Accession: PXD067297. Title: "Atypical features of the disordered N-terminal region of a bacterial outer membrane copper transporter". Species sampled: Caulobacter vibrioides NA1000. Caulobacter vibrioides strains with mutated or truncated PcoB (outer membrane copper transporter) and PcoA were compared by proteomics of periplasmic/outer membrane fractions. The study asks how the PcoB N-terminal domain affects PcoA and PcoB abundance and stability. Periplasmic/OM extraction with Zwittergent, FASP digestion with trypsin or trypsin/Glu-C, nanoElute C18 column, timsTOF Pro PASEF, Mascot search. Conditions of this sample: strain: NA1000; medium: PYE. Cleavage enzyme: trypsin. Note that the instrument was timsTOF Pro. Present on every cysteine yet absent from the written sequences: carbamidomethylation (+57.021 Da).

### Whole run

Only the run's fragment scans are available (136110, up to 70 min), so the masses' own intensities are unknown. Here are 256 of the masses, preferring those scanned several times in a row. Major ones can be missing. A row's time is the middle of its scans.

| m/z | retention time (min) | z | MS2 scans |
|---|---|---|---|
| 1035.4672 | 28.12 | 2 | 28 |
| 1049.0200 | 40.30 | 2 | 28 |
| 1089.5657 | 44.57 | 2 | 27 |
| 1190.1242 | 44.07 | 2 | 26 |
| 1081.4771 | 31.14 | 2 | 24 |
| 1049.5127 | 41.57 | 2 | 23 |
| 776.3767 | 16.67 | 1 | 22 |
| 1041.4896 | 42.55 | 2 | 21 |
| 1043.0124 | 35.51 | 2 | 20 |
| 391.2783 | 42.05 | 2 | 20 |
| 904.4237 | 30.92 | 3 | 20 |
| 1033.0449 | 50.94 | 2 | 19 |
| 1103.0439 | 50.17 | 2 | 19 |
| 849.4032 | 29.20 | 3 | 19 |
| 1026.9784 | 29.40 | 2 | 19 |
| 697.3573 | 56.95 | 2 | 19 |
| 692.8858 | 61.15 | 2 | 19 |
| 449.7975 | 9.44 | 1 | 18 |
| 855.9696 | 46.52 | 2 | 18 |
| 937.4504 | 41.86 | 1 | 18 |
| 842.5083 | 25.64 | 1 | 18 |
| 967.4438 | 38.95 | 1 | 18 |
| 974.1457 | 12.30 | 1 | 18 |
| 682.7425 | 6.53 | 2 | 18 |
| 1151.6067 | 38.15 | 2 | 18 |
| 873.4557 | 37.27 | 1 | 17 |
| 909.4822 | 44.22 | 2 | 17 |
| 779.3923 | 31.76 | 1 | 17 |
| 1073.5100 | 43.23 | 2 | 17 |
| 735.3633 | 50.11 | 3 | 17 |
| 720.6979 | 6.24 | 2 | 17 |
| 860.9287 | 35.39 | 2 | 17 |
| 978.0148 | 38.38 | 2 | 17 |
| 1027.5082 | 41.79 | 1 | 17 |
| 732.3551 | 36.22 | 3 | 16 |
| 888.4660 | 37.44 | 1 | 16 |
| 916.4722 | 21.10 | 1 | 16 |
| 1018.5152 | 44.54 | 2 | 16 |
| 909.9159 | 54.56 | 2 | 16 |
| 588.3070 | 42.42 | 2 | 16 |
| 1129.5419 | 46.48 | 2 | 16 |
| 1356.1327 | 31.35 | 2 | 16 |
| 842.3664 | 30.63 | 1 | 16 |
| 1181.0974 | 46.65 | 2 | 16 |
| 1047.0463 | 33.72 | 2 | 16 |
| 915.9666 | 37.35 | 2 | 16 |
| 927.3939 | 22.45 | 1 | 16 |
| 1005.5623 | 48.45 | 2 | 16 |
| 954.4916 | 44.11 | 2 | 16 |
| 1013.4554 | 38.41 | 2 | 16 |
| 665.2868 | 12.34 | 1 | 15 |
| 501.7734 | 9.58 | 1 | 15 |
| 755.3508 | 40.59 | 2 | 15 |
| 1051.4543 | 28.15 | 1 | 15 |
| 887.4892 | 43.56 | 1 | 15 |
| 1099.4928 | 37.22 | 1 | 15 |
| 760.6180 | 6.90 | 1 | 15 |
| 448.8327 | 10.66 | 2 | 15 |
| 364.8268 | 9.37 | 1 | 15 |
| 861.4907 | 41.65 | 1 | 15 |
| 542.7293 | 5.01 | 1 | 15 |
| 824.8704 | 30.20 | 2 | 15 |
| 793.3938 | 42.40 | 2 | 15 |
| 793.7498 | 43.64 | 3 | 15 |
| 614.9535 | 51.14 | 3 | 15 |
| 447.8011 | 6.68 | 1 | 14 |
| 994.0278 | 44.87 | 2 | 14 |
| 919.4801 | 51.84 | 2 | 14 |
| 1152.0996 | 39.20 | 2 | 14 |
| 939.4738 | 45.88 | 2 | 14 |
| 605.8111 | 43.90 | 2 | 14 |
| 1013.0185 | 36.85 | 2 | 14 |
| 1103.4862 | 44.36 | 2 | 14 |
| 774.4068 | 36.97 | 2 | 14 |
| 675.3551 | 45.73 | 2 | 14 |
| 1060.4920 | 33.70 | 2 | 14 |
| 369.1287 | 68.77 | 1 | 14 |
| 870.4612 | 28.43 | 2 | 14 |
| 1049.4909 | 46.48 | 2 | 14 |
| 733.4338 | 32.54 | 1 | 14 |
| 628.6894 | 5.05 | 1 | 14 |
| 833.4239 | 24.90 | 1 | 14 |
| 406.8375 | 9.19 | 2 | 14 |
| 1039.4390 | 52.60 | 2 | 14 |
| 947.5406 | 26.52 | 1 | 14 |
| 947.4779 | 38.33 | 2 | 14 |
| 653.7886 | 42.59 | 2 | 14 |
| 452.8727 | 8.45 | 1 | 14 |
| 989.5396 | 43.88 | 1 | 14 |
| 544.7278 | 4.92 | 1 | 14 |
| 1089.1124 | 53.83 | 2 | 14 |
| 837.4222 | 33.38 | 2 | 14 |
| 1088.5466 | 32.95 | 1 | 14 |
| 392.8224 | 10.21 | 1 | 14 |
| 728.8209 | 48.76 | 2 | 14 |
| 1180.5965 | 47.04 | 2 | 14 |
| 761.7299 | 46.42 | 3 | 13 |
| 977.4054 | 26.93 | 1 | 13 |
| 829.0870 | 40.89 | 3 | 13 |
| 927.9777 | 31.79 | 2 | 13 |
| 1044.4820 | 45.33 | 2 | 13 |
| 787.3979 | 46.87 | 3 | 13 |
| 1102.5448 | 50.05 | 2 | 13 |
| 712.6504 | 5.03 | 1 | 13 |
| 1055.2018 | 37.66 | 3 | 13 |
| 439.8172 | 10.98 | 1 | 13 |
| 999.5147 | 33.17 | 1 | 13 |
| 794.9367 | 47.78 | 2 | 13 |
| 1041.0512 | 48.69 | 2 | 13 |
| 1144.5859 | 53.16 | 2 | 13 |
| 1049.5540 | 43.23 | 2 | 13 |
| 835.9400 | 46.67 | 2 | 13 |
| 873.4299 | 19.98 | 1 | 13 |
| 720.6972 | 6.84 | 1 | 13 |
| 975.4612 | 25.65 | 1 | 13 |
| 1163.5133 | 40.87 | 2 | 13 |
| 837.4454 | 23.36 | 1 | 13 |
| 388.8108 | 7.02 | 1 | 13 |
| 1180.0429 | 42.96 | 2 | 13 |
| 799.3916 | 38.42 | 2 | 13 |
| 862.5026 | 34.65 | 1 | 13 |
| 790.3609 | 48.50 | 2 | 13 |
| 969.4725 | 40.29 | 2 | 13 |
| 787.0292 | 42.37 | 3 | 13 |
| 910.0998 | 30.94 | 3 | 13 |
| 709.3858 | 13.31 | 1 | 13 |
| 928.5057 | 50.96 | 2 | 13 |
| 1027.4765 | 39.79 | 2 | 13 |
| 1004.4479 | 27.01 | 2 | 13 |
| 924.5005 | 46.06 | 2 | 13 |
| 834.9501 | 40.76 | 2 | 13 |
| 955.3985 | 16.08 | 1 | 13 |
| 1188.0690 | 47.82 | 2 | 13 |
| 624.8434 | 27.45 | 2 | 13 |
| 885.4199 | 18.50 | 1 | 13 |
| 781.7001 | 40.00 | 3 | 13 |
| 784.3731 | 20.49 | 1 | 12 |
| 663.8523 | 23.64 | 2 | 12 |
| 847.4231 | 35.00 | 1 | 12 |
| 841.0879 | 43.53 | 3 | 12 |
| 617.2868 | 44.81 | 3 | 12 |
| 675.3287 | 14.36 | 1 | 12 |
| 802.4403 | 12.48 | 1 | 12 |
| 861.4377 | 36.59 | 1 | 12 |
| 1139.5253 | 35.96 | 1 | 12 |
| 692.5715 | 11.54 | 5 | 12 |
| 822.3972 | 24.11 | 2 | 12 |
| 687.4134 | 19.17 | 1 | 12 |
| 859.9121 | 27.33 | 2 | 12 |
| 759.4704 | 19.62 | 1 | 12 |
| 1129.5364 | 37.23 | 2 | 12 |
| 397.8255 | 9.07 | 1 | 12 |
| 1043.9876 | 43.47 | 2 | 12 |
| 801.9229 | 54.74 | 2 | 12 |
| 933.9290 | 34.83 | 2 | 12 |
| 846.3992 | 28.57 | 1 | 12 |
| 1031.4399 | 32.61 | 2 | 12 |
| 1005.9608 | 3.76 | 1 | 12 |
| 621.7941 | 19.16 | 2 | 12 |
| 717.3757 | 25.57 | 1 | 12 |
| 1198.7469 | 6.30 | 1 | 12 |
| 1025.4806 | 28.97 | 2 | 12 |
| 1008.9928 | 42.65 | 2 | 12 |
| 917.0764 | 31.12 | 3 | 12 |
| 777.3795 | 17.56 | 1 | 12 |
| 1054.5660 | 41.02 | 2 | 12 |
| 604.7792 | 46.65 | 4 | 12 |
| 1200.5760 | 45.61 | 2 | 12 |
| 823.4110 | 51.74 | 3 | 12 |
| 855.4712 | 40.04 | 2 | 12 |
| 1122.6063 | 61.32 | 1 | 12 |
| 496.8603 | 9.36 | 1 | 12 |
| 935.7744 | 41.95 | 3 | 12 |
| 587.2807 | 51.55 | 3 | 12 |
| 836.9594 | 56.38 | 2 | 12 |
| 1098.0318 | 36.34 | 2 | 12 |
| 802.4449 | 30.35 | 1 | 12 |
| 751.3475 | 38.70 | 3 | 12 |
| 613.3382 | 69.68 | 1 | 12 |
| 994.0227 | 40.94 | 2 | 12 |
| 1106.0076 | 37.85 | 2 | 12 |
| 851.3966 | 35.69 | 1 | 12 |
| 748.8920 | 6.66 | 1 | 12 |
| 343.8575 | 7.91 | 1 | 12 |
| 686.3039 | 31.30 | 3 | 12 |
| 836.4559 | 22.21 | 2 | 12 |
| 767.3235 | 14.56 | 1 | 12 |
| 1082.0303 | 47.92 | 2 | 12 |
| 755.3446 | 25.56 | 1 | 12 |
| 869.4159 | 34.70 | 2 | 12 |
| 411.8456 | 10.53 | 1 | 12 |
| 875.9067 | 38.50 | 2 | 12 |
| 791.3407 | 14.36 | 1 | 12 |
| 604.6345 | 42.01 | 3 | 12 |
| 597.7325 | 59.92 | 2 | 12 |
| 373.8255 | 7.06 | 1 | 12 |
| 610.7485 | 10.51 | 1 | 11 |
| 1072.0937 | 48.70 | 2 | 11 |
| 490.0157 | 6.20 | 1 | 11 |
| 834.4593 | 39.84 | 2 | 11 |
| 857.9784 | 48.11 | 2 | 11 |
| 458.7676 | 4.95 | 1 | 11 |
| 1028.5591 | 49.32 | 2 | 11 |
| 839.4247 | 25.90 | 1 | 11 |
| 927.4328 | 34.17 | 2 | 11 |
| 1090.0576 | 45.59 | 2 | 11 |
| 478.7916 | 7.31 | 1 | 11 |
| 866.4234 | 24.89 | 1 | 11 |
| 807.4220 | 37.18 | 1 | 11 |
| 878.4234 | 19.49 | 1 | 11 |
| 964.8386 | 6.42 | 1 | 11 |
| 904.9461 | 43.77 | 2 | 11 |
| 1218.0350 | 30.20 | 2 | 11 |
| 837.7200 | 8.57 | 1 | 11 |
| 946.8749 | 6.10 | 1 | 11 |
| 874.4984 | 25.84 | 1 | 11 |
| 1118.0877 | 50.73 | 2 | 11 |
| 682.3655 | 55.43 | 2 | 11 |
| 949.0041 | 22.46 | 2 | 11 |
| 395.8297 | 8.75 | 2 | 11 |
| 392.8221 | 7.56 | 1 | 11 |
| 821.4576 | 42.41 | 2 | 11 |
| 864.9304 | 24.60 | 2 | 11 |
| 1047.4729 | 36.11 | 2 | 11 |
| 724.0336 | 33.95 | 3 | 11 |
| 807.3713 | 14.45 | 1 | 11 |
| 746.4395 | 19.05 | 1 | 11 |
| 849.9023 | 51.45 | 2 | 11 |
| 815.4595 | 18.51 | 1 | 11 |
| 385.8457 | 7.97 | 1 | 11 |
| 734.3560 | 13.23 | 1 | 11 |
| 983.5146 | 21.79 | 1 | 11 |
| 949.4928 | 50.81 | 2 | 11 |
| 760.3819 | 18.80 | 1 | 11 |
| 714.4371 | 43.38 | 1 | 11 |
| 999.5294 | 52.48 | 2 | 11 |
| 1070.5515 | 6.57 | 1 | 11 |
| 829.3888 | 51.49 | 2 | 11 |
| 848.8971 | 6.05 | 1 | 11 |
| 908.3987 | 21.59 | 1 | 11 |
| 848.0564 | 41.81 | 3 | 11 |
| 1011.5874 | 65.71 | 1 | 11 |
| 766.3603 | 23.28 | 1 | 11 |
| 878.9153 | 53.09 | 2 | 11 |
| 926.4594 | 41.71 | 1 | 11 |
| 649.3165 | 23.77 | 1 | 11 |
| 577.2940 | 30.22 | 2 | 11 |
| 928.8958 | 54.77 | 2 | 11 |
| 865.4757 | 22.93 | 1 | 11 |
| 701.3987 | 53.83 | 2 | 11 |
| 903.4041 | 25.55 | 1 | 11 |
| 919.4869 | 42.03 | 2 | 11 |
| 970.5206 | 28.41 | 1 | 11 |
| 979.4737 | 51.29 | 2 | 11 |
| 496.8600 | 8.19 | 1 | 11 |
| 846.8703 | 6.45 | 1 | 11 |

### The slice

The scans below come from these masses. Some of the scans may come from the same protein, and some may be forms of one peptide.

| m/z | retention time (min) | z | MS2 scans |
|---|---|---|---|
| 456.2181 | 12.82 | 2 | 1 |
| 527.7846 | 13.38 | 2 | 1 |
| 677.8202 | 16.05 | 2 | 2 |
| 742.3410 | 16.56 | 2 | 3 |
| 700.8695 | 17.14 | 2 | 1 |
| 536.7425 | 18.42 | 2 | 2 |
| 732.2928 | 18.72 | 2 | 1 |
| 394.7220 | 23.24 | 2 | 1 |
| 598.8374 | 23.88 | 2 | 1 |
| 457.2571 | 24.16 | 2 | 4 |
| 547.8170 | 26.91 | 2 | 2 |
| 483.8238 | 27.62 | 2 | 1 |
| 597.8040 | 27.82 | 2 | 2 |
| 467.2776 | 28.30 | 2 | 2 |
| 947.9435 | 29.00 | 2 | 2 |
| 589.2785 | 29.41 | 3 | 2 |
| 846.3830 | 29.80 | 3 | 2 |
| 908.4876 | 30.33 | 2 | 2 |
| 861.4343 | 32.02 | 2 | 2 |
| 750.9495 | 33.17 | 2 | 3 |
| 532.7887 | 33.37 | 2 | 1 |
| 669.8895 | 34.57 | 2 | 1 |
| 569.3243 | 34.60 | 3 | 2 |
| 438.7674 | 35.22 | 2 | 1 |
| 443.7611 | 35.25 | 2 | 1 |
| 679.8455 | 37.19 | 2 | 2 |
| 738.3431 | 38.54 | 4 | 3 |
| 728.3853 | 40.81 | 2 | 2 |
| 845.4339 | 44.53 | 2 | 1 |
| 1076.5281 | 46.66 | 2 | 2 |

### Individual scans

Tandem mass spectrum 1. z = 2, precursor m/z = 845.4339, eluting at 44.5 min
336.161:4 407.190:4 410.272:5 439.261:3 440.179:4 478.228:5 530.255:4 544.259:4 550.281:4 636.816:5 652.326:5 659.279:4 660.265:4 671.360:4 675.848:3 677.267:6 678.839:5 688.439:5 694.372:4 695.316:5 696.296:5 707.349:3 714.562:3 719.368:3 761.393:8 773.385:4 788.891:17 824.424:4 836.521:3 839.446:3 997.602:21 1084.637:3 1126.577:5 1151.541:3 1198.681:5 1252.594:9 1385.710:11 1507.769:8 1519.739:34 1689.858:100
Ion assignments:
y7: 773.39
y10 +NTY: 1151.54
y11 +T: 1252.59
y14 +PGI: 1519.74
y15++ +G: 788.89
b12++: 636.82
b13 +L: 1385.71
Plausible peptides:
#1 LGPGITNTYAHFLSAQ [fairly high]
Source protein: GDP-L-fucose synthase (fcl, A0A0H3C5H3)

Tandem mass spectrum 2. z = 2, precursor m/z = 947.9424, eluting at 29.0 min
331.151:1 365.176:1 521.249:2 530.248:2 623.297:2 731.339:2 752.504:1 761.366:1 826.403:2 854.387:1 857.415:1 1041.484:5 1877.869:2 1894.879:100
Ion assignments:
y4: 530.25
y9: 1041.48
y9++: 521.25
b7: 854.39
b13++: 761.37
a7: 826.40
precursor: 1894.88
Plausible peptides:
#1 MLMNNLHPDVAERPEE [low]
Source protein: Urocanate hydratase (hutU, B8H2R9), if the peptide is right

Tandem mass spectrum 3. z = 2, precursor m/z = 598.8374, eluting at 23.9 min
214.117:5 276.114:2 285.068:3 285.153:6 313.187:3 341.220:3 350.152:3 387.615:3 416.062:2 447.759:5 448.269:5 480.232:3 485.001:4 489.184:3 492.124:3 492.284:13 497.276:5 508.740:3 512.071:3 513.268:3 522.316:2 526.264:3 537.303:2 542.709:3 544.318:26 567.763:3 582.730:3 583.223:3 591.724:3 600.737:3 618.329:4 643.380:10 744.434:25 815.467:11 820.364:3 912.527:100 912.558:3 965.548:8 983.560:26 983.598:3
Ion assignments:
y5: 544.32
y6 +V: 643.38
y7 +T: 744.43
y8 +A: 815.47
y9 +P: 912.53
y10 +A: 983.56
y10++: 492.28
b2 +NV: 214.12
b3 +A: 285.15
y9-H2O++: 447.76
y10-H2O: 965.55
internal AIQ: 313.19
Plausible peptides:
#1 NVAPATVGAIQR [high]
Source protein: HerA helicase-related ATPase (CCNA_00088, A0A0H3C2P9)

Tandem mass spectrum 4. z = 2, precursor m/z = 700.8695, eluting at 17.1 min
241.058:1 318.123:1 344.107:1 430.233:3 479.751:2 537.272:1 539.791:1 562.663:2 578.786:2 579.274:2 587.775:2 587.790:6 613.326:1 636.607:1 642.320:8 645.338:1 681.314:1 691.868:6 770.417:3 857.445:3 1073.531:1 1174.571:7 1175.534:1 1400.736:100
Ion assignments:
y6: 642.32
y7 +K: 770.42
y8 +S: 857.45
y9++ +T: 479.75
y10 +D: 1073.53
y10++: 537.27
y11 +T: 1174.57
y11++: 587.79
y11-H2O++: 578.79
y11-NH3++: 579.27
b6-H2O: 613.33
precursor-H2O++: 691.87
precursor: 1400.74
Plausible peptides:
#1 IITDTSKPDGTPR [high]
Source protein: GDP-L-fucose synthase (fcl, A0A0H3C5H3)

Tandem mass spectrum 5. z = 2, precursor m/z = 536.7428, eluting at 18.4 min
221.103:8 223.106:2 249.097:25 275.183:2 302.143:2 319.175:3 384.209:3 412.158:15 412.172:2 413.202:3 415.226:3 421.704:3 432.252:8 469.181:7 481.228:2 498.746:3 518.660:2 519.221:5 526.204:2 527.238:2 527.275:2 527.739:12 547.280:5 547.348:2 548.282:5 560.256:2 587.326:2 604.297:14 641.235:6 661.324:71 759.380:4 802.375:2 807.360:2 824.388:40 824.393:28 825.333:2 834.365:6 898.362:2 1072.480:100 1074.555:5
Ion assignments:
y3 +SGR: 319.18
y4 +L: 432.25
y5 +D: 547.28
y6 +G: 604.30
y7 +G: 661.32
y8 +Y: 824.39
y9++ +H: 481.23
b2 +(pyro)-QH: 249.10
b3 +Y: 412.16
b4 +G: 469.18
b5 +G: 526.20
b6 +D: 641.24
b9 +LSG: 898.36
y3-NH3: 302.14
y4-NH3: 415.23
y8-NH3: 807.36
b8-H2O++: 412.17
a2: 221.10
precursor-H2O++: 527.74
precursor: 1072.48
Plausible peptides:
#1 (pyro)-QHYGGDLSGR [high]
Source protein: Urocanate hydratase (hutU, B8H2R9)

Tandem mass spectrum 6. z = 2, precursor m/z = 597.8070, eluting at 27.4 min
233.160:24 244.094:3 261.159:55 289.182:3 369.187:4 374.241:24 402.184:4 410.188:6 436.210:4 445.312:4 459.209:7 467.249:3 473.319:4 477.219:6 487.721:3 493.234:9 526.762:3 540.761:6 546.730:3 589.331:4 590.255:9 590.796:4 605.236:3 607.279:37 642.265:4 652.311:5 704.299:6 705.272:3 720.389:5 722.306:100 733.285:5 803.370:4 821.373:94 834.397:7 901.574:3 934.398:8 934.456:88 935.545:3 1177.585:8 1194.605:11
Ion assignments:
y4: 436.21
y5 +G: 493.23
y6 +N: 607.28
y7 +D: 722.31
y8 +V: 821.37
y9 +I: 934.46
b2 +FI: 261.16
b3 +I: 374.24
b4 +V: 473.32
y6-NH3: 590.26
y7-H2O: 704.30
y7-NH3: 705.27
y8-H2O: 803.37
y8-H2O++: 402.18
a2: 233.16
precursor: 1194.61
Plausible peptides:
#1 FIIVDNGSSSR [high]
Source protein: Rhamnosyl transferase (CCNA_00497, A0A0H3C6Z5)

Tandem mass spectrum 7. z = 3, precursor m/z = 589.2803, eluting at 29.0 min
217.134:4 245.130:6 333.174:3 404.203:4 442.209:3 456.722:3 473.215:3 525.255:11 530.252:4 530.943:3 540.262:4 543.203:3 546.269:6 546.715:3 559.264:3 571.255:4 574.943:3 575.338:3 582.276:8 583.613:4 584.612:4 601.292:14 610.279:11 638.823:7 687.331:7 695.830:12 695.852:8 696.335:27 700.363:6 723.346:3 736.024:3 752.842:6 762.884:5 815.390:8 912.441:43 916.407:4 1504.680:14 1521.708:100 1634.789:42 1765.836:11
Ion assignments:
y4: 530.25
y5 +A: 601.29
y6 +V: 700.36
y7 +D: 815.39
y8 +P: 912.44
y8++: 456.72
y9++ +H: 525.26
y11++ +NL: 638.82
y12++ +N: 695.83
y14 +LM: 1634.79
b2 +ML: 245.13
b13: 1521.71
y12-NH3++: 687.33
b11-NH3++: 610.28
b13-NH3: 1504.68
b13-NH3++: 752.84
a2: 217.13
precursor-NH3+++: 583.61
precursor: 1765.84
internal LMNN: 473.22
Plausible peptides:
#1 MLMNNLHPDVAERPE [high]
Source protein: Urocanate hydratase (hutU, B8H2R9)

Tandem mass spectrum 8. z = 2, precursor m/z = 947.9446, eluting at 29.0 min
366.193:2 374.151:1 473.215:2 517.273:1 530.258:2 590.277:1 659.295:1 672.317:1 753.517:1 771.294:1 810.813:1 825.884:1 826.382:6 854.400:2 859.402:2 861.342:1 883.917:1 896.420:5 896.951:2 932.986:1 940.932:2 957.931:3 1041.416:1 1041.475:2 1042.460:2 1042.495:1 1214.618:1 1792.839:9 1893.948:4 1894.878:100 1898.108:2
Ion assignments:
y3 +PEE: 374.15
y4 +R: 530.26
y5 +E: 659.30
y9: 1041.48
y14++: 825.88
b7: 854.40
precursor: 1894.88
Plausible peptides:
#1 MLMNNLHPDVAERPEE [fairly high]
Source protein: Urocanate hydratase (hutU, B8H2R9)

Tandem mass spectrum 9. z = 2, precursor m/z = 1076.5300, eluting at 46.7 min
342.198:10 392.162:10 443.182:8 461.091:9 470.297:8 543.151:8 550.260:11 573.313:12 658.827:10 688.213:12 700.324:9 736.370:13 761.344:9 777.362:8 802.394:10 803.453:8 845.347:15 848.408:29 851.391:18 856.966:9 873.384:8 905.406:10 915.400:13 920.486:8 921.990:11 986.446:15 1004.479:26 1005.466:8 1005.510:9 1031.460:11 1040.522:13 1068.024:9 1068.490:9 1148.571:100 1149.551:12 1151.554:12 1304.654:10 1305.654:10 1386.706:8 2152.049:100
Ion assignments:
y5: 573.31
y6 +Y: 736.37
y7 +D: 851.39
y10 +PTV: 1148.57
y12 +GV: 1304.65
b7: 777.36
b8 +A: 848.41
b9 +G: 905.41
b10 +V: 1004.48
precursor-NH3++: 1068.02
precursor: 2152.05
y12 isotope: 1305.65
Plausible peptides:
#1 AMLDFQAAGVPTVDYGNNIR [fairly high]
Source protein: Urocanate hydratase (hutU, B8H2R9)

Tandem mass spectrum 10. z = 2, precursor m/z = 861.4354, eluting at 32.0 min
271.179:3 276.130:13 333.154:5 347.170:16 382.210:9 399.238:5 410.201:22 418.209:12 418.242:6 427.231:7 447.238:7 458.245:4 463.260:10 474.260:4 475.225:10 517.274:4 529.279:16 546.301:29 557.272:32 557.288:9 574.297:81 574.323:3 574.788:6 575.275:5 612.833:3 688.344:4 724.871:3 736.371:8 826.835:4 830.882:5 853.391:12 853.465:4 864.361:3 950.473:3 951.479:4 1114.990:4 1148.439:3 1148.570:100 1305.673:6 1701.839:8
Relative to scan 9, this peptide measures about 430.19 Da lighter. Recurring here: scan 9's y6 and y10. Shifted by that mass: scan 9's b7 to 347.17 (b3 here), b8 to 418.21 (b4 here), b9 to 475.23 (b5 here), b10 to 574.30 (b6 here).
Ion assignments:
y6: 736.37
y8 +VD: 950.47
y10 +PT: 1148.57
y10++: 574.79
y13++ +AGV: 688.34
b2 +FQ: 276.13
b3 +A: 347.17
b4 +A: 418.21
b5 +G: 475.23
b6 +V: 574.30
y2-NH3: 271.18
b6-NH3: 557.27
b9-H2O: 853.47
a6: 546.30
y8 isotope: 951.48
Plausible peptides:
#1 FQAAGVPTVDYGNNIR [fairly high]
Source protein: Urocanate hydratase (hutU, B8H2R9)

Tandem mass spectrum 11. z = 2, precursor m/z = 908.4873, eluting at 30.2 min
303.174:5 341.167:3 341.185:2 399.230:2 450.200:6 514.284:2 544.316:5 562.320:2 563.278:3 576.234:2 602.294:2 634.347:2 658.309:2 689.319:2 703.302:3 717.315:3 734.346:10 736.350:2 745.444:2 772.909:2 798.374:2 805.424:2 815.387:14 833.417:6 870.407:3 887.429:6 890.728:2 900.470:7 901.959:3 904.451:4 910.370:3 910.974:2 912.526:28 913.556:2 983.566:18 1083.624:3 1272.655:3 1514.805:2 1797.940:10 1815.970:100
Against scan 3, this peptide measures about 619.30 Da heavier. Shared peaks include that scan's y5, y9 and y10. Shifted by that mass: that scan's b2 to 833.42 (b8 here), b3 to 904.45 (b9 here).
Ion assignments:
y2 +QR: 303.17
y5 +GAI: 544.32
y9: 912.53
y10 +A: 983.57
y15++: 772.91
b5: 563.28
b7 +GN: 734.35
b8 +V: 833.42
b9 +A: 904.45
b13: 1272.66
y3-NH3: 399.23
b6-H2O: 602.29
b7-NH3: 717.32
b9-NH3: 887.43
a8: 805.42
precursor: 1815.97
internal GTQY: 450.20
Plausible peptides:
#1 IGTQYGNVAPATVGAIQR [fairly high]
Source protein: HerA helicase-related ATPase (CCNA_00088, A0A0H3C2P9)

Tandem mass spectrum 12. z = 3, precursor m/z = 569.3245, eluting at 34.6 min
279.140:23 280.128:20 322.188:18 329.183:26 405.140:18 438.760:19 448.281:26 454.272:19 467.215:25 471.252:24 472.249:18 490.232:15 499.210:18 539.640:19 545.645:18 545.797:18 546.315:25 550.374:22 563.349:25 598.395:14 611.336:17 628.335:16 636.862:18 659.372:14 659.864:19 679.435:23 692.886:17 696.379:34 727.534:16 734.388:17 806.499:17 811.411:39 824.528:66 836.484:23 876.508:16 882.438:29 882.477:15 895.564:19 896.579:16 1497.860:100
Ion assignments:
y7: 824.53
y8 +A: 895.56
y8++: 448.28
y12++: 692.89
y13 +L: 1497.86
y14+++ +H: 545.65
b3 +AHL: 322.19
b6 +LFN: 696.38
b7 +D: 811.41
b8 +A: 882.44
b12++: 659.37
y7-H2O: 806.50
b10-NH3++: 545.80
internal LFND: 490.23
Plausible peptides:
#1 AHLLFNDAPKPLLEK [medium]
Source protein: HerA helicase-related ATPase (CCNA_00088, A0A0H3C2P9), if the peptide is right

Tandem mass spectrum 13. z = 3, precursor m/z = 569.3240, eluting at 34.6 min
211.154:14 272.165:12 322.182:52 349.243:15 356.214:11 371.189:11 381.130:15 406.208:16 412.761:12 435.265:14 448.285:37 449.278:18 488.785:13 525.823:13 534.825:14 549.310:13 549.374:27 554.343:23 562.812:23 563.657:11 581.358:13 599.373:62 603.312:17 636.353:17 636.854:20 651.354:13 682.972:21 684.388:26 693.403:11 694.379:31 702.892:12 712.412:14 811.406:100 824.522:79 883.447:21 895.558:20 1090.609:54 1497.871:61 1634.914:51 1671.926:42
Ion assignments:
y5: 599.37
y7 +PK: 824.52
y7++: 412.76
y8 +A: 895.56
y8++: 448.29
y10++ +ND: 562.81
y11++ +F: 636.35
y13 +LL: 1497.87
y14 +H: 1634.91
b3 +AHL: 322.18
b4 +L: 435.27
b7 +FND: 811.41
b7++: 406.21
y5-H2O: 581.36
y12-NH3++: 684.39
precursor-NH3+++: 563.66
internal LLE: 356.21
internal PKPLL: 549.37
y11++ isotope: 636.85
Plausible peptides:
#1 AHLLFNDAPKPLLEK [high]
Source protein: HerA helicase-related ATPase (CCNA_00088, A0A0H3C2P9)

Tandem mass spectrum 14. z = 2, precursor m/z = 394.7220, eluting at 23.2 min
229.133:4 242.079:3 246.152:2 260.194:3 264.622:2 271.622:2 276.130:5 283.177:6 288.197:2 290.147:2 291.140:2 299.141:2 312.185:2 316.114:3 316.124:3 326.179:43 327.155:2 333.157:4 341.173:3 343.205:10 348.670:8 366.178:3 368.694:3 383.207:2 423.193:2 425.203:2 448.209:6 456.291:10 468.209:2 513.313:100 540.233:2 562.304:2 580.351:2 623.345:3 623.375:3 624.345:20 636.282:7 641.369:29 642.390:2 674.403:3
Ion assignments:
y2 +AR: 246.15
y3 +P: 343.21
y4 +L: 456.29
y5 +G: 513.31
y6 +Q: 641.37
b2 +FQ: 276.13
b3 +G: 333.16
y2-NH3: 229.13
y3-NH3: 326.18
y6-NH3: 624.35
b3-NH3: 316.12
Plausible peptides:
#1 FQGLPAR [high]
Source protein: Urocanate hydratase (hutU, B8H2R9)

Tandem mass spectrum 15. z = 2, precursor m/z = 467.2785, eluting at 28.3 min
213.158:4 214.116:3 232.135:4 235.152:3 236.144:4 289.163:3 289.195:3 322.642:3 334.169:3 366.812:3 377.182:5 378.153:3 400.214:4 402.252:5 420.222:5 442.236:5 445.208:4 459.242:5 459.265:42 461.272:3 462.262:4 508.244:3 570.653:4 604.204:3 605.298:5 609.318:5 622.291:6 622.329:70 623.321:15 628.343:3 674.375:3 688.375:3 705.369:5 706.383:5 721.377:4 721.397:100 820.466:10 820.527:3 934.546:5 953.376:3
Ion assignments:
y5: 459.27
y6 +Y: 622.33
y7 +V: 721.40
y8 +V: 820.47
b2 +LV: 213.16
y5-NH3: 442.24
y6-NH3: 605.30
internal VYGG: 377.18
Plausible peptides:
#1 LVVYGGIGR [high]
Source protein: Urocanate hydratase (hutU, B8H2R9)

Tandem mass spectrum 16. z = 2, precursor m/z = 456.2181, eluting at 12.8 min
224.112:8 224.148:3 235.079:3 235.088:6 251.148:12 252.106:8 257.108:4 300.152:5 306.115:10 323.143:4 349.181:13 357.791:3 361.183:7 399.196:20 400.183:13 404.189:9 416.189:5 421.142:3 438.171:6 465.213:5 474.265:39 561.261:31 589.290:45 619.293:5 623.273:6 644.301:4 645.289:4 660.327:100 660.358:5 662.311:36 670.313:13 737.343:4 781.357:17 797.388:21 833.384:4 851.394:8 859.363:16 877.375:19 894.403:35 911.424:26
Ion assignments:
y3 +ADR: 361.18
y4 +L: 474.27
y5 +D: 589.29
y6 +A: 660.33
y7 +H: 797.39
y7++: 399.20
b2 +NH: 252.11
b3 +A: 323.14
b4 +D: 438.17
b2-NH3: 235.08
b3-NH3: 306.12
b4-NH3: 421.14
a2: 224.11
precursor: 911.42
internal ADL: 300.15
Plausible peptides:
#1 NHADLADR [high]
Source protein: RNA polymerase-binding transcription factor DksA (dksA, B8H0C0)

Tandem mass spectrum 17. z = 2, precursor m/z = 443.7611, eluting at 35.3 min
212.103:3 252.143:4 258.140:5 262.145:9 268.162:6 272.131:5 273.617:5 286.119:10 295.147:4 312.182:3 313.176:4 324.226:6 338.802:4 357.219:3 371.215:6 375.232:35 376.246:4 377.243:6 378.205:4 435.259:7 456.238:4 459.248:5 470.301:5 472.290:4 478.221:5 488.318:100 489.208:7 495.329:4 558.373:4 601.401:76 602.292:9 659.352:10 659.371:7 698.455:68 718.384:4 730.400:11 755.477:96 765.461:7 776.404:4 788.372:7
Ion assignments:
y3 +LSR: 375.23
y4 +L: 488.32
y5 +L: 601.40
y6 +P: 698.46
y7 +G: 755.48
b3 +MGP: 286.12
y3-H2O: 357.22
y4-H2O: 470.30
internal PLL: 324.23
Plausible peptides:
#1 MGPLLLSR [high]
Source protein: HerA helicase-related ATPase (CCNA_00088, A0A0H3C2P9)

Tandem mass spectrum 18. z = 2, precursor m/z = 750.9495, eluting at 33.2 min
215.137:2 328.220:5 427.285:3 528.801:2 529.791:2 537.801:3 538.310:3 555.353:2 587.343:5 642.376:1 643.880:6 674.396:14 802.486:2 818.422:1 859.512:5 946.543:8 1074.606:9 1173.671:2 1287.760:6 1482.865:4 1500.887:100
Ion assignments:
y6: 674.40
y7 +K: 802.49
y8 +G: 859.51
y9 +S: 946.54
y10 +Q: 1074.61
y10++: 537.80
y11 +V: 1173.67
y11++: 587.34
y12++ +L: 643.88
b2 +TL: 215.14
b3 +L: 328.22
b4 +V: 427.29
b5 +Q: 555.35
b6 +S: 642.38
y10-H2O++: 528.80
precursor: 1500.89
Plausible peptides:
#1 TLLVQSGKPVGVFR [high]
Source protein: Urocanate hydratase (hutU, B8H2R9)

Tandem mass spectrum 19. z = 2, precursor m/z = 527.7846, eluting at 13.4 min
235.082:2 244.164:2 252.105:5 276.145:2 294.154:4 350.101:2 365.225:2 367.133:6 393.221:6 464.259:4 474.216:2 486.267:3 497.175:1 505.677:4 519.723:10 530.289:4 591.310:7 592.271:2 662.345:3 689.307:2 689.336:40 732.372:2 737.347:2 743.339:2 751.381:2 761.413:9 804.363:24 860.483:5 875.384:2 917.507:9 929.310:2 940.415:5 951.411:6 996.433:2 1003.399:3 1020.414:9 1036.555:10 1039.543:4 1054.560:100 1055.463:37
Ion assignments:
y7: 591.31
y8 +A: 662.35
y9 +V: 761.41
y10 +V: 860.48
y11 +G: 917.51
b3 +HGV: 294.15
b4 +V: 393.22
b5 +A: 464.26
b3-H2O: 276.15
b9-H2O: 732.37
precursor: 1054.56
Plausible peptides:
#1 HGVVAGATGTGK [fairly high]
Source protein: HerA helicase-related ATPase (CCNA_00088, A0A0H3C2P9)

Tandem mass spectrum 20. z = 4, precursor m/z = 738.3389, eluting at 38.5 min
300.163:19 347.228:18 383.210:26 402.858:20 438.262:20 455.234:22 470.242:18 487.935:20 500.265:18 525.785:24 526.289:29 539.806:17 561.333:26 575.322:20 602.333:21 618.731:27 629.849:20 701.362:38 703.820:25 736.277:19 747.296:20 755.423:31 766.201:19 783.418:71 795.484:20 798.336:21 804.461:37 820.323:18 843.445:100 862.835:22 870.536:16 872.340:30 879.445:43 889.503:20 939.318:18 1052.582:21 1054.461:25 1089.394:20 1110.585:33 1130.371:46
Ion assignments: no ion series assigned
Plausible peptides: unassigned

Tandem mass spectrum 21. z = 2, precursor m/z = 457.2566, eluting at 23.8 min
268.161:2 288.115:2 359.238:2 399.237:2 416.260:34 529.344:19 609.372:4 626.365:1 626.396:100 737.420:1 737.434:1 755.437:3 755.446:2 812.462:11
Ion assignments:
y3 +LAR: 359.24
y4 +G: 416.26
y5 +I: 529.34
y6 +P: 626.40
y7 +E: 755.44
y8 +G: 812.46
b3 +TGE: 288.12
y4-NH3: 399.24
y6-NH3: 609.37
y7-H2O: 737.43
Plausible peptides:
#1 TGEPIGLAR [high]
Source protein: RNA polymerase-binding transcription factor DksA (dksA, B8H0C0)

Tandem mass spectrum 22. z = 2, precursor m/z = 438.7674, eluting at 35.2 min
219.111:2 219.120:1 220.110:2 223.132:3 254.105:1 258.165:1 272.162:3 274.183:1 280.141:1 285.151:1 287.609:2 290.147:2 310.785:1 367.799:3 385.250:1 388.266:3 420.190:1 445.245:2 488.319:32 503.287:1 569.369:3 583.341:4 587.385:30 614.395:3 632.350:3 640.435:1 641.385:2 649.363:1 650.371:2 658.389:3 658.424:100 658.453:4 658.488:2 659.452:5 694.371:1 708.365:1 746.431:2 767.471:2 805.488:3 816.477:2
Ion assignments:
y2 +VR: 274.18
y4 +TL: 488.32
y5 +V: 587.39
y6 +A: 658.42
y7 +F: 805.49
b2 +AF: 219.11
b3 +A: 290.15
y5-H2O: 569.37
y6-NH3: 641.39
Plausible peptides:
#1 AFAVTLVR [high]
Source protein: HerA helicase-related ATPase (CCNA_00088, A0A0H3C2P9)

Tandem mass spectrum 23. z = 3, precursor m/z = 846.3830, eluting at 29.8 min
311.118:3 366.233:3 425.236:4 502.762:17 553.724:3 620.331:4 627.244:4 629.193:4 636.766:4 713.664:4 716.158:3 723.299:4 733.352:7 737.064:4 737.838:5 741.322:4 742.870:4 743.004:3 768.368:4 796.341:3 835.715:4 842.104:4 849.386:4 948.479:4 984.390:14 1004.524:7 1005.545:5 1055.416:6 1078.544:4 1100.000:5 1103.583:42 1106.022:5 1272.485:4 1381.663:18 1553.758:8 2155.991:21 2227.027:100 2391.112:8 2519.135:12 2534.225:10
Ion assignments:
y8: 984.39
y9 +A: 1055.42
b11: 1004.52
b11++: 502.76
b12 +V: 1103.58
b14 +YD: 1381.66
b16 +TA: 1553.76
b21: 2155.99
b22 +A: 2227.03
y6-NH3: 723.30
y11-H2O++: 627.24
Plausible peptides:
#1 AALHAESPVAGVYDTAEDRDSAYE [fairly high]
Source protein: HerA helicase-related ATPase (CCNA_00088, A0A0H3C2P9)

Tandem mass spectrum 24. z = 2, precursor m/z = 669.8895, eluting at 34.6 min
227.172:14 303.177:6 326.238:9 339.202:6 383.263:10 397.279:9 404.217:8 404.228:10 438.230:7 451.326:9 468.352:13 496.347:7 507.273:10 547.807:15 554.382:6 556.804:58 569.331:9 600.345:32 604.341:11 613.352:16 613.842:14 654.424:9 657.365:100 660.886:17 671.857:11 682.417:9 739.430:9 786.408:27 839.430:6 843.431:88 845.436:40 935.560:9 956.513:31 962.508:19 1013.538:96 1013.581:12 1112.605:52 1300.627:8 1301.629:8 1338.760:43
Ion assignments:
y2 +QR: 303.18
y3 +T: 404.23
y5 +PV: 600.35
y6 +G: 657.37
y7 +E: 786.41
y8 +G: 843.43
y9 +L: 956.51
y10 +G: 1013.54
y10++: 507.27
y11 +V: 1112.61
y11++: 556.80
y12++ +L: 613.35
b2 +IL: 227.17
b3 +V: 326.24
b4 +G: 383.26
b5 +L: 496.35
b7 +GE: 682.42
b8 +G: 739.43
b10 +PV: 935.56
y11-H2O++: 547.81
y12-H2O++: 604.34
a5: 468.35
precursor-H2O++: 660.89
Plausible peptides:
#1 ILVGLGEGPVTQR [high]
Source protein: HerA helicase-related ATPase (CCNA_00088, A0A0H3C2P9)

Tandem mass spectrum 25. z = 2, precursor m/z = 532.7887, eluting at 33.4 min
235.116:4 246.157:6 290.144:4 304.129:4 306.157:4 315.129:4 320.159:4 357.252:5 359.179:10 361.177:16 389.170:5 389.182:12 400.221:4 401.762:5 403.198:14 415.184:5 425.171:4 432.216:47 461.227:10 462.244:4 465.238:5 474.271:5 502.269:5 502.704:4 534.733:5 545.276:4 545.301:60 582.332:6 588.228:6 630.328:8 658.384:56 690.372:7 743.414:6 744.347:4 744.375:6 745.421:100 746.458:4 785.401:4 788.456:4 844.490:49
Ion assignments:
y2 +DR: 290.14
y3 +A: 361.18
y4 +A: 432.22
y5 +L: 545.30
y6 +L: 658.38
y7 +S: 745.42
y8 +V: 844.49
b3 +GYV: 320.16
b4-H2O: 389.18
b5-H2O: 502.27
Plausible peptides:
#1 GYVSLLAADR [high]
Source protein: HerA helicase-related ATPase (CCNA_00088, A0A0H3C2P9)

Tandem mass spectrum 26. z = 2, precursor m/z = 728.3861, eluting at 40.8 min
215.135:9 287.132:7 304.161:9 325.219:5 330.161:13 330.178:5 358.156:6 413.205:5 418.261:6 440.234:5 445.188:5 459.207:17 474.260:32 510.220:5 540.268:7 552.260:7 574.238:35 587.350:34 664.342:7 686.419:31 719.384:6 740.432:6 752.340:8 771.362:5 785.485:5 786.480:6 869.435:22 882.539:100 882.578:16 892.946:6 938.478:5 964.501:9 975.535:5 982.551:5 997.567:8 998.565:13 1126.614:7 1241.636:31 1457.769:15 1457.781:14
Ion assignments:
y2 +RE: 304.16
y4 +GL: 474.26
y5 +L: 587.35
y6 +V: 686.42
y7 +V: 785.49
y8 +P: 882.54
y9 +D: 997.57
y10 +E: 1126.61
y11 +D: 1241.64
b2 +TL: 215.14
b3 +D: 330.16
b4 +E: 459.21
b5 +D: 574.24
b8 +PVV: 869.44
y2-NH3: 287.13
b7-H2O: 752.34
b9-H2O: 964.50
precursor-H2O++: 719.38
Plausible peptides:
#1 TLDEDPVVLGLRE [high]
Source protein: Carbon-nitrogen hydrolase family protein (CCNA_00871, A0A0H3C805)

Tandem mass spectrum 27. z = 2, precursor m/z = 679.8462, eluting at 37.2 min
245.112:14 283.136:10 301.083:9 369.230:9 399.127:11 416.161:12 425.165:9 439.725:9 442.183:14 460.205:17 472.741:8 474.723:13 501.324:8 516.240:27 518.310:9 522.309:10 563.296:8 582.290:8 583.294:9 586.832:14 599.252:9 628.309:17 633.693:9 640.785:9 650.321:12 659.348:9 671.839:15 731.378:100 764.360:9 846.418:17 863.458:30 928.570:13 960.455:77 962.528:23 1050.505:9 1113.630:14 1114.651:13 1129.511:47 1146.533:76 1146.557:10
Ion assignments:
y5: 563.30
y7 +PA: 731.38
y8 +D: 846.42
y9 +N: 960.46
y10 +W: 1146.53
b5: 628.31
y10-NH3: 1129.51
Plausible peptides:
#1 VLWNDPATGVMR [fairly high]
Source protein: Urocanate hydratase (hutU, B8H2R9)

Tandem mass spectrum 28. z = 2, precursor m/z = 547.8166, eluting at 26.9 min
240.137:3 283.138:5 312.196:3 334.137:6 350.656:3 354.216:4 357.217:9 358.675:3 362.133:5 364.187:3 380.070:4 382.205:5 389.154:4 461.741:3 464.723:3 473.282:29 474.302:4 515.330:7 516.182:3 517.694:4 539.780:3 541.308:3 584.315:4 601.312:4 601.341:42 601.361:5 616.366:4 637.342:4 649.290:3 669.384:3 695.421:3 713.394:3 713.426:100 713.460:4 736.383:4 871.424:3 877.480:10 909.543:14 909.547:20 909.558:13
Ion assignments:
y5: 515.33
y6 +T: 616.37
y7 +P: 713.43
y7++: 357.22
y9 +PV: 909.55
b3 +GQP: 283.14
b4 +V: 382.21
y7-H2O: 695.42
Plausible peptides:
#1 GQPVPTIVGAR [high]
Source protein: Rhamnosyl transferase (CCNA_00497, A0A0H3C6Z5)

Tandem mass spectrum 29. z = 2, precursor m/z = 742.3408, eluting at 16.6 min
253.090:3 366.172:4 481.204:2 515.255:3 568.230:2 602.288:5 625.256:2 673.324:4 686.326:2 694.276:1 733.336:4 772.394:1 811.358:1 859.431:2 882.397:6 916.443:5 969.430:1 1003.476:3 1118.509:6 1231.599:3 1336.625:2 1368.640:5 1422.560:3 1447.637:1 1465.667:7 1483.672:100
Ion assignments:
y4: 515.26
y5 +S: 602.29
y6 +A: 673.32
y7 +V: 772.39
y8 +S: 859.43
y9 +G: 916.44
y10 +S: 1003.48
y11 +D: 1118.51
y12 +L: 1231.60
y13 +H: 1368.64
b2 +DH: 253.09
b3 +L: 366.17
b4 +D: 481.20
b5 +S: 568.23
b6 +G: 625.26
b8 +SV: 811.36
b9 +A: 882.40
b10 +S: 969.43
b13 +PNR: 1336.63
b7-H2O: 694.28
precursor-H2O++: 733.34
precursor: 1483.67
Plausible peptides:
#1 DHLDSGSVASPNRE [high]
Source protein: Urocanate hydratase (hutU, B8H2R9)

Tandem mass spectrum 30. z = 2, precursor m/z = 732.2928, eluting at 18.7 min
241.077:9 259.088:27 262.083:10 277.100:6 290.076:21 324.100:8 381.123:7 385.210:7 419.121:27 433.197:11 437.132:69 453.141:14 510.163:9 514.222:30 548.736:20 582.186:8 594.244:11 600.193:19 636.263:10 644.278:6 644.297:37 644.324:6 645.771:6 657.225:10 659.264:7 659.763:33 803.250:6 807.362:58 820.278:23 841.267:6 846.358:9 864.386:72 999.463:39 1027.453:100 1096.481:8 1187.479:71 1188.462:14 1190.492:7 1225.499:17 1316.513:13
Ion assignments:
y2 +EE: 277.10
y3 +C: 437.13
y4 +Y: 600.19
y5 +G: 657.23
y6 +Y: 820.28
b6: 644.30
b7 +Y: 807.36
b8 +G: 864.39
b9 +Y: 1027.45
b9++: 514.22
b10 +C: 1187.48
b10++: 594.24
b11 +E: 1316.51
y2-H2O: 259.09
y3-H2O: 419.12
y4-H2O: 582.19
b8-H2O: 846.36
internal YC: 324.10
internal GYC: 381.12
internal YCE: 453.14
internal GYCE: 510.16
Plausible peptides:
#1 RVEDGSYGYCEE [high]
Source protein: RNA polymerase-binding transcription factor DksA (dksA, B8H0C0)

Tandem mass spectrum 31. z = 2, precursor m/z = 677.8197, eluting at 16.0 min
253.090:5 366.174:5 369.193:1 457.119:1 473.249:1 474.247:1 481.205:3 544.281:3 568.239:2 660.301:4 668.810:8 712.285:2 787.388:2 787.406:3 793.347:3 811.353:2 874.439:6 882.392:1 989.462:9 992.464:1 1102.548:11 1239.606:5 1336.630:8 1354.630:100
Against scan 29, this peptide measures about 129.04 Da lighter. Recurring here: that scan's b2, b3, b4, b5, b8 and b9. Moved by the same mass: that scan's y5 to 473.25 (y4 here), y6 to 544.28 (y5 here), y9 to 787.41 (y8 here), y10 to 874.44 (y9 here), y11 to 989.46 (y10 here).
Ion assignments:
y4: 473.25
y5 +A: 544.28
y8 +GSV: 787.41
y9 +S: 874.44
y10 +D: 989.46
y11 +L: 1102.55
y12 +H: 1239.61
b2 +DH: 253.09
b3 +L: 366.17
b4 +D: 481.21
b5 +S: 568.24
b7 +GS: 712.29
b8 +V: 811.35
b9 +A: 882.39
y3-NH3: 369.19
b8-H2O: 793.35
precursor-H2O++: 668.81
precursor: 1354.63
Plausible peptides:
#1 DHLDSGSVASPNR [high]
Source protein: Urocanate hydratase (hutU, B8H2R9)

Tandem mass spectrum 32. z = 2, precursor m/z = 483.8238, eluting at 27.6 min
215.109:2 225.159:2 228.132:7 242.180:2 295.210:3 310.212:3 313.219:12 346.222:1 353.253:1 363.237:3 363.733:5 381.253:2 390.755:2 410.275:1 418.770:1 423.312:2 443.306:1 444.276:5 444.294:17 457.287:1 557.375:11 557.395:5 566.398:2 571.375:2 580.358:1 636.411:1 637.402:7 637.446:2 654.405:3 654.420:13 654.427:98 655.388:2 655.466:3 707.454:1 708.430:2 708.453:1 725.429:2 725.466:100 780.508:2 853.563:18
Ion assignments:
y4: 444.29
y5 +I: 557.38
y6 +P: 654.43
y7 +A: 725.47
y7++: 363.24
y8 +K: 853.56
b3 +LKA: 313.22
b4 +P: 410.28
y6-NH3: 637.40
y7-NH3: 708.43
y8-NH3++: 418.77
b2-NH3: 225.16
b3-H2O: 295.21
internal PIV: 310.21
Plausible peptides:
#1 LKAPIVIGR [high]
Source protein: Urocanate hydratase (hutU, B8H2R9)

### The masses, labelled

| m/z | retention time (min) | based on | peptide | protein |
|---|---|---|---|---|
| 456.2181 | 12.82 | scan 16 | NHADLADR | dksA |
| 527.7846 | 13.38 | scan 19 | HGVVAGATGTGK | HerA helicase-related ATPase (A0A0H3C2P9) |
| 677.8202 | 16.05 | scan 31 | DHLDSGSVASPNR | hutU |
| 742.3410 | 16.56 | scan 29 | DHLDSGSVASPNRE | hutU |
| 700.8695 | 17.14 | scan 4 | IITDTSKPDGTPR | fcl |
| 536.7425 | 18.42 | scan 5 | (pyro)-QHYGGDLSGR | hutU |
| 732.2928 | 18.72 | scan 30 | RVEDGSYGYCEE | dksA |
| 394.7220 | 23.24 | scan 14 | FQGLPAR | hutU |
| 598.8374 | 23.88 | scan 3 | NVAPATVGAIQR | HerA helicase-related ATPase (A0A0H3C2P9) |
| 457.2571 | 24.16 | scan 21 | TGEPIGLAR | dksA |
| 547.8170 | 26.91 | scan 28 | GQPVPTIVGAR | Rhamnosyl transferase (A0A0H3C6Z5) |
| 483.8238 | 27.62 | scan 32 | LKAPIVIGR | hutU |
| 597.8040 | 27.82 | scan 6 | FIIVDNGSSSR | Rhamnosyl transferase (A0A0H3C6Z5) |
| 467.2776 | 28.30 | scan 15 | LVVYGGIGR | hutU |
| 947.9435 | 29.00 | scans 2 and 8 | MLMNNLHPDVAERPEE | hutU |
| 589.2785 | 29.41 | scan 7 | MLMNNLHPDVAERPE | hutU |
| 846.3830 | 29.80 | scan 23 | AALHAESPVAGVYDTAEDRDSAYE | HerA helicase-related ATPase (A0A0H3C2P9) |
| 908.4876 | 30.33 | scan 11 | IGTQYGNVAPATVGAIQR | HerA helicase-related ATPase (A0A0H3C2P9) |
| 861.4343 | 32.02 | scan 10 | FQAAGVPTVDYGNNIR | hutU |
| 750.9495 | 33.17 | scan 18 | TLLVQSGKPVGVFR | hutU |
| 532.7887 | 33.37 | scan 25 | GYVSLLAADR | HerA helicase-related ATPase (A0A0H3C2P9) |
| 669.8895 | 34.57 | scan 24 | ILVGLGEGPVTQR | HerA helicase-related ATPase (A0A0H3C2P9) |
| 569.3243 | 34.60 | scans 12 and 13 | AHLLFNDAPKPLLEK | HerA helicase-related ATPase (A0A0H3C2P9) |
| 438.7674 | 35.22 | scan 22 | AFAVTLVR | HerA helicase-related ATPase (A0A0H3C2P9) |
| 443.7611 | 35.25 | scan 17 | MGPLLLSR | HerA helicase-related ATPase (A0A0H3C2P9) |
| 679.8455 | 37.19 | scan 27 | VLWNDPATGVMR | hutU |
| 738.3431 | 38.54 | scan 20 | unlabelled | - |
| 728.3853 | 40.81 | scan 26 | TLDEDPVVLGLRE | Carbon-nitrogen hydrolase family protein (A0A0H3C805) |
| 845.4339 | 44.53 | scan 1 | LGPGITNTYAHFLSAQ | fcl |
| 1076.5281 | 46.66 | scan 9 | AMLDFQAAGVPTVDYGNNIR | hutU |

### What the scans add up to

- Scans 1 and 4: 2 peptides of GDP-L-fucose synthase (fcl, A0A0H3C5H3). These scans cover residues 276-288 and 307-322 of its 322 residues.
- Scans 3, 11, 13, 17, 19, 22, 23, 24 and 25: 9 peptides of HerA helicase-related ATPase (CCNA_00088, A0A0H3C2P9). These scans cover residues 10-22, 29-40, 118-125, 171-188, 221-230, 271-285, 399-422 and 479-486 of its 514 residues. Scan 12 may belong here too.
- Scans 5, 7, 8, 9, 10, 14, 15, 18, 27, 29, 31 and 32: 12 peptides of Urocanate hydratase (hutU, B8H2R9). These scans cover residues 31-55, 78-91, 157-166, 307-326, 401-407, 432-454 and 519-530 of its 554 residues. Scan 2 may belong here too.
- Scans 6 and 28: 2 peptides of Rhamnosyl transferase (CCNA_00497, A0A0H3C6Z5). These scans cover residues 51-61 and 126-136 of its 308 residues.
- Scans 16, 21 and 30: 3 peptides of RNA polymerase-binding transcription factor DksA (dksA, B8H0C0). These scans cover residues 58-65 and 95-115 of its 142 residues.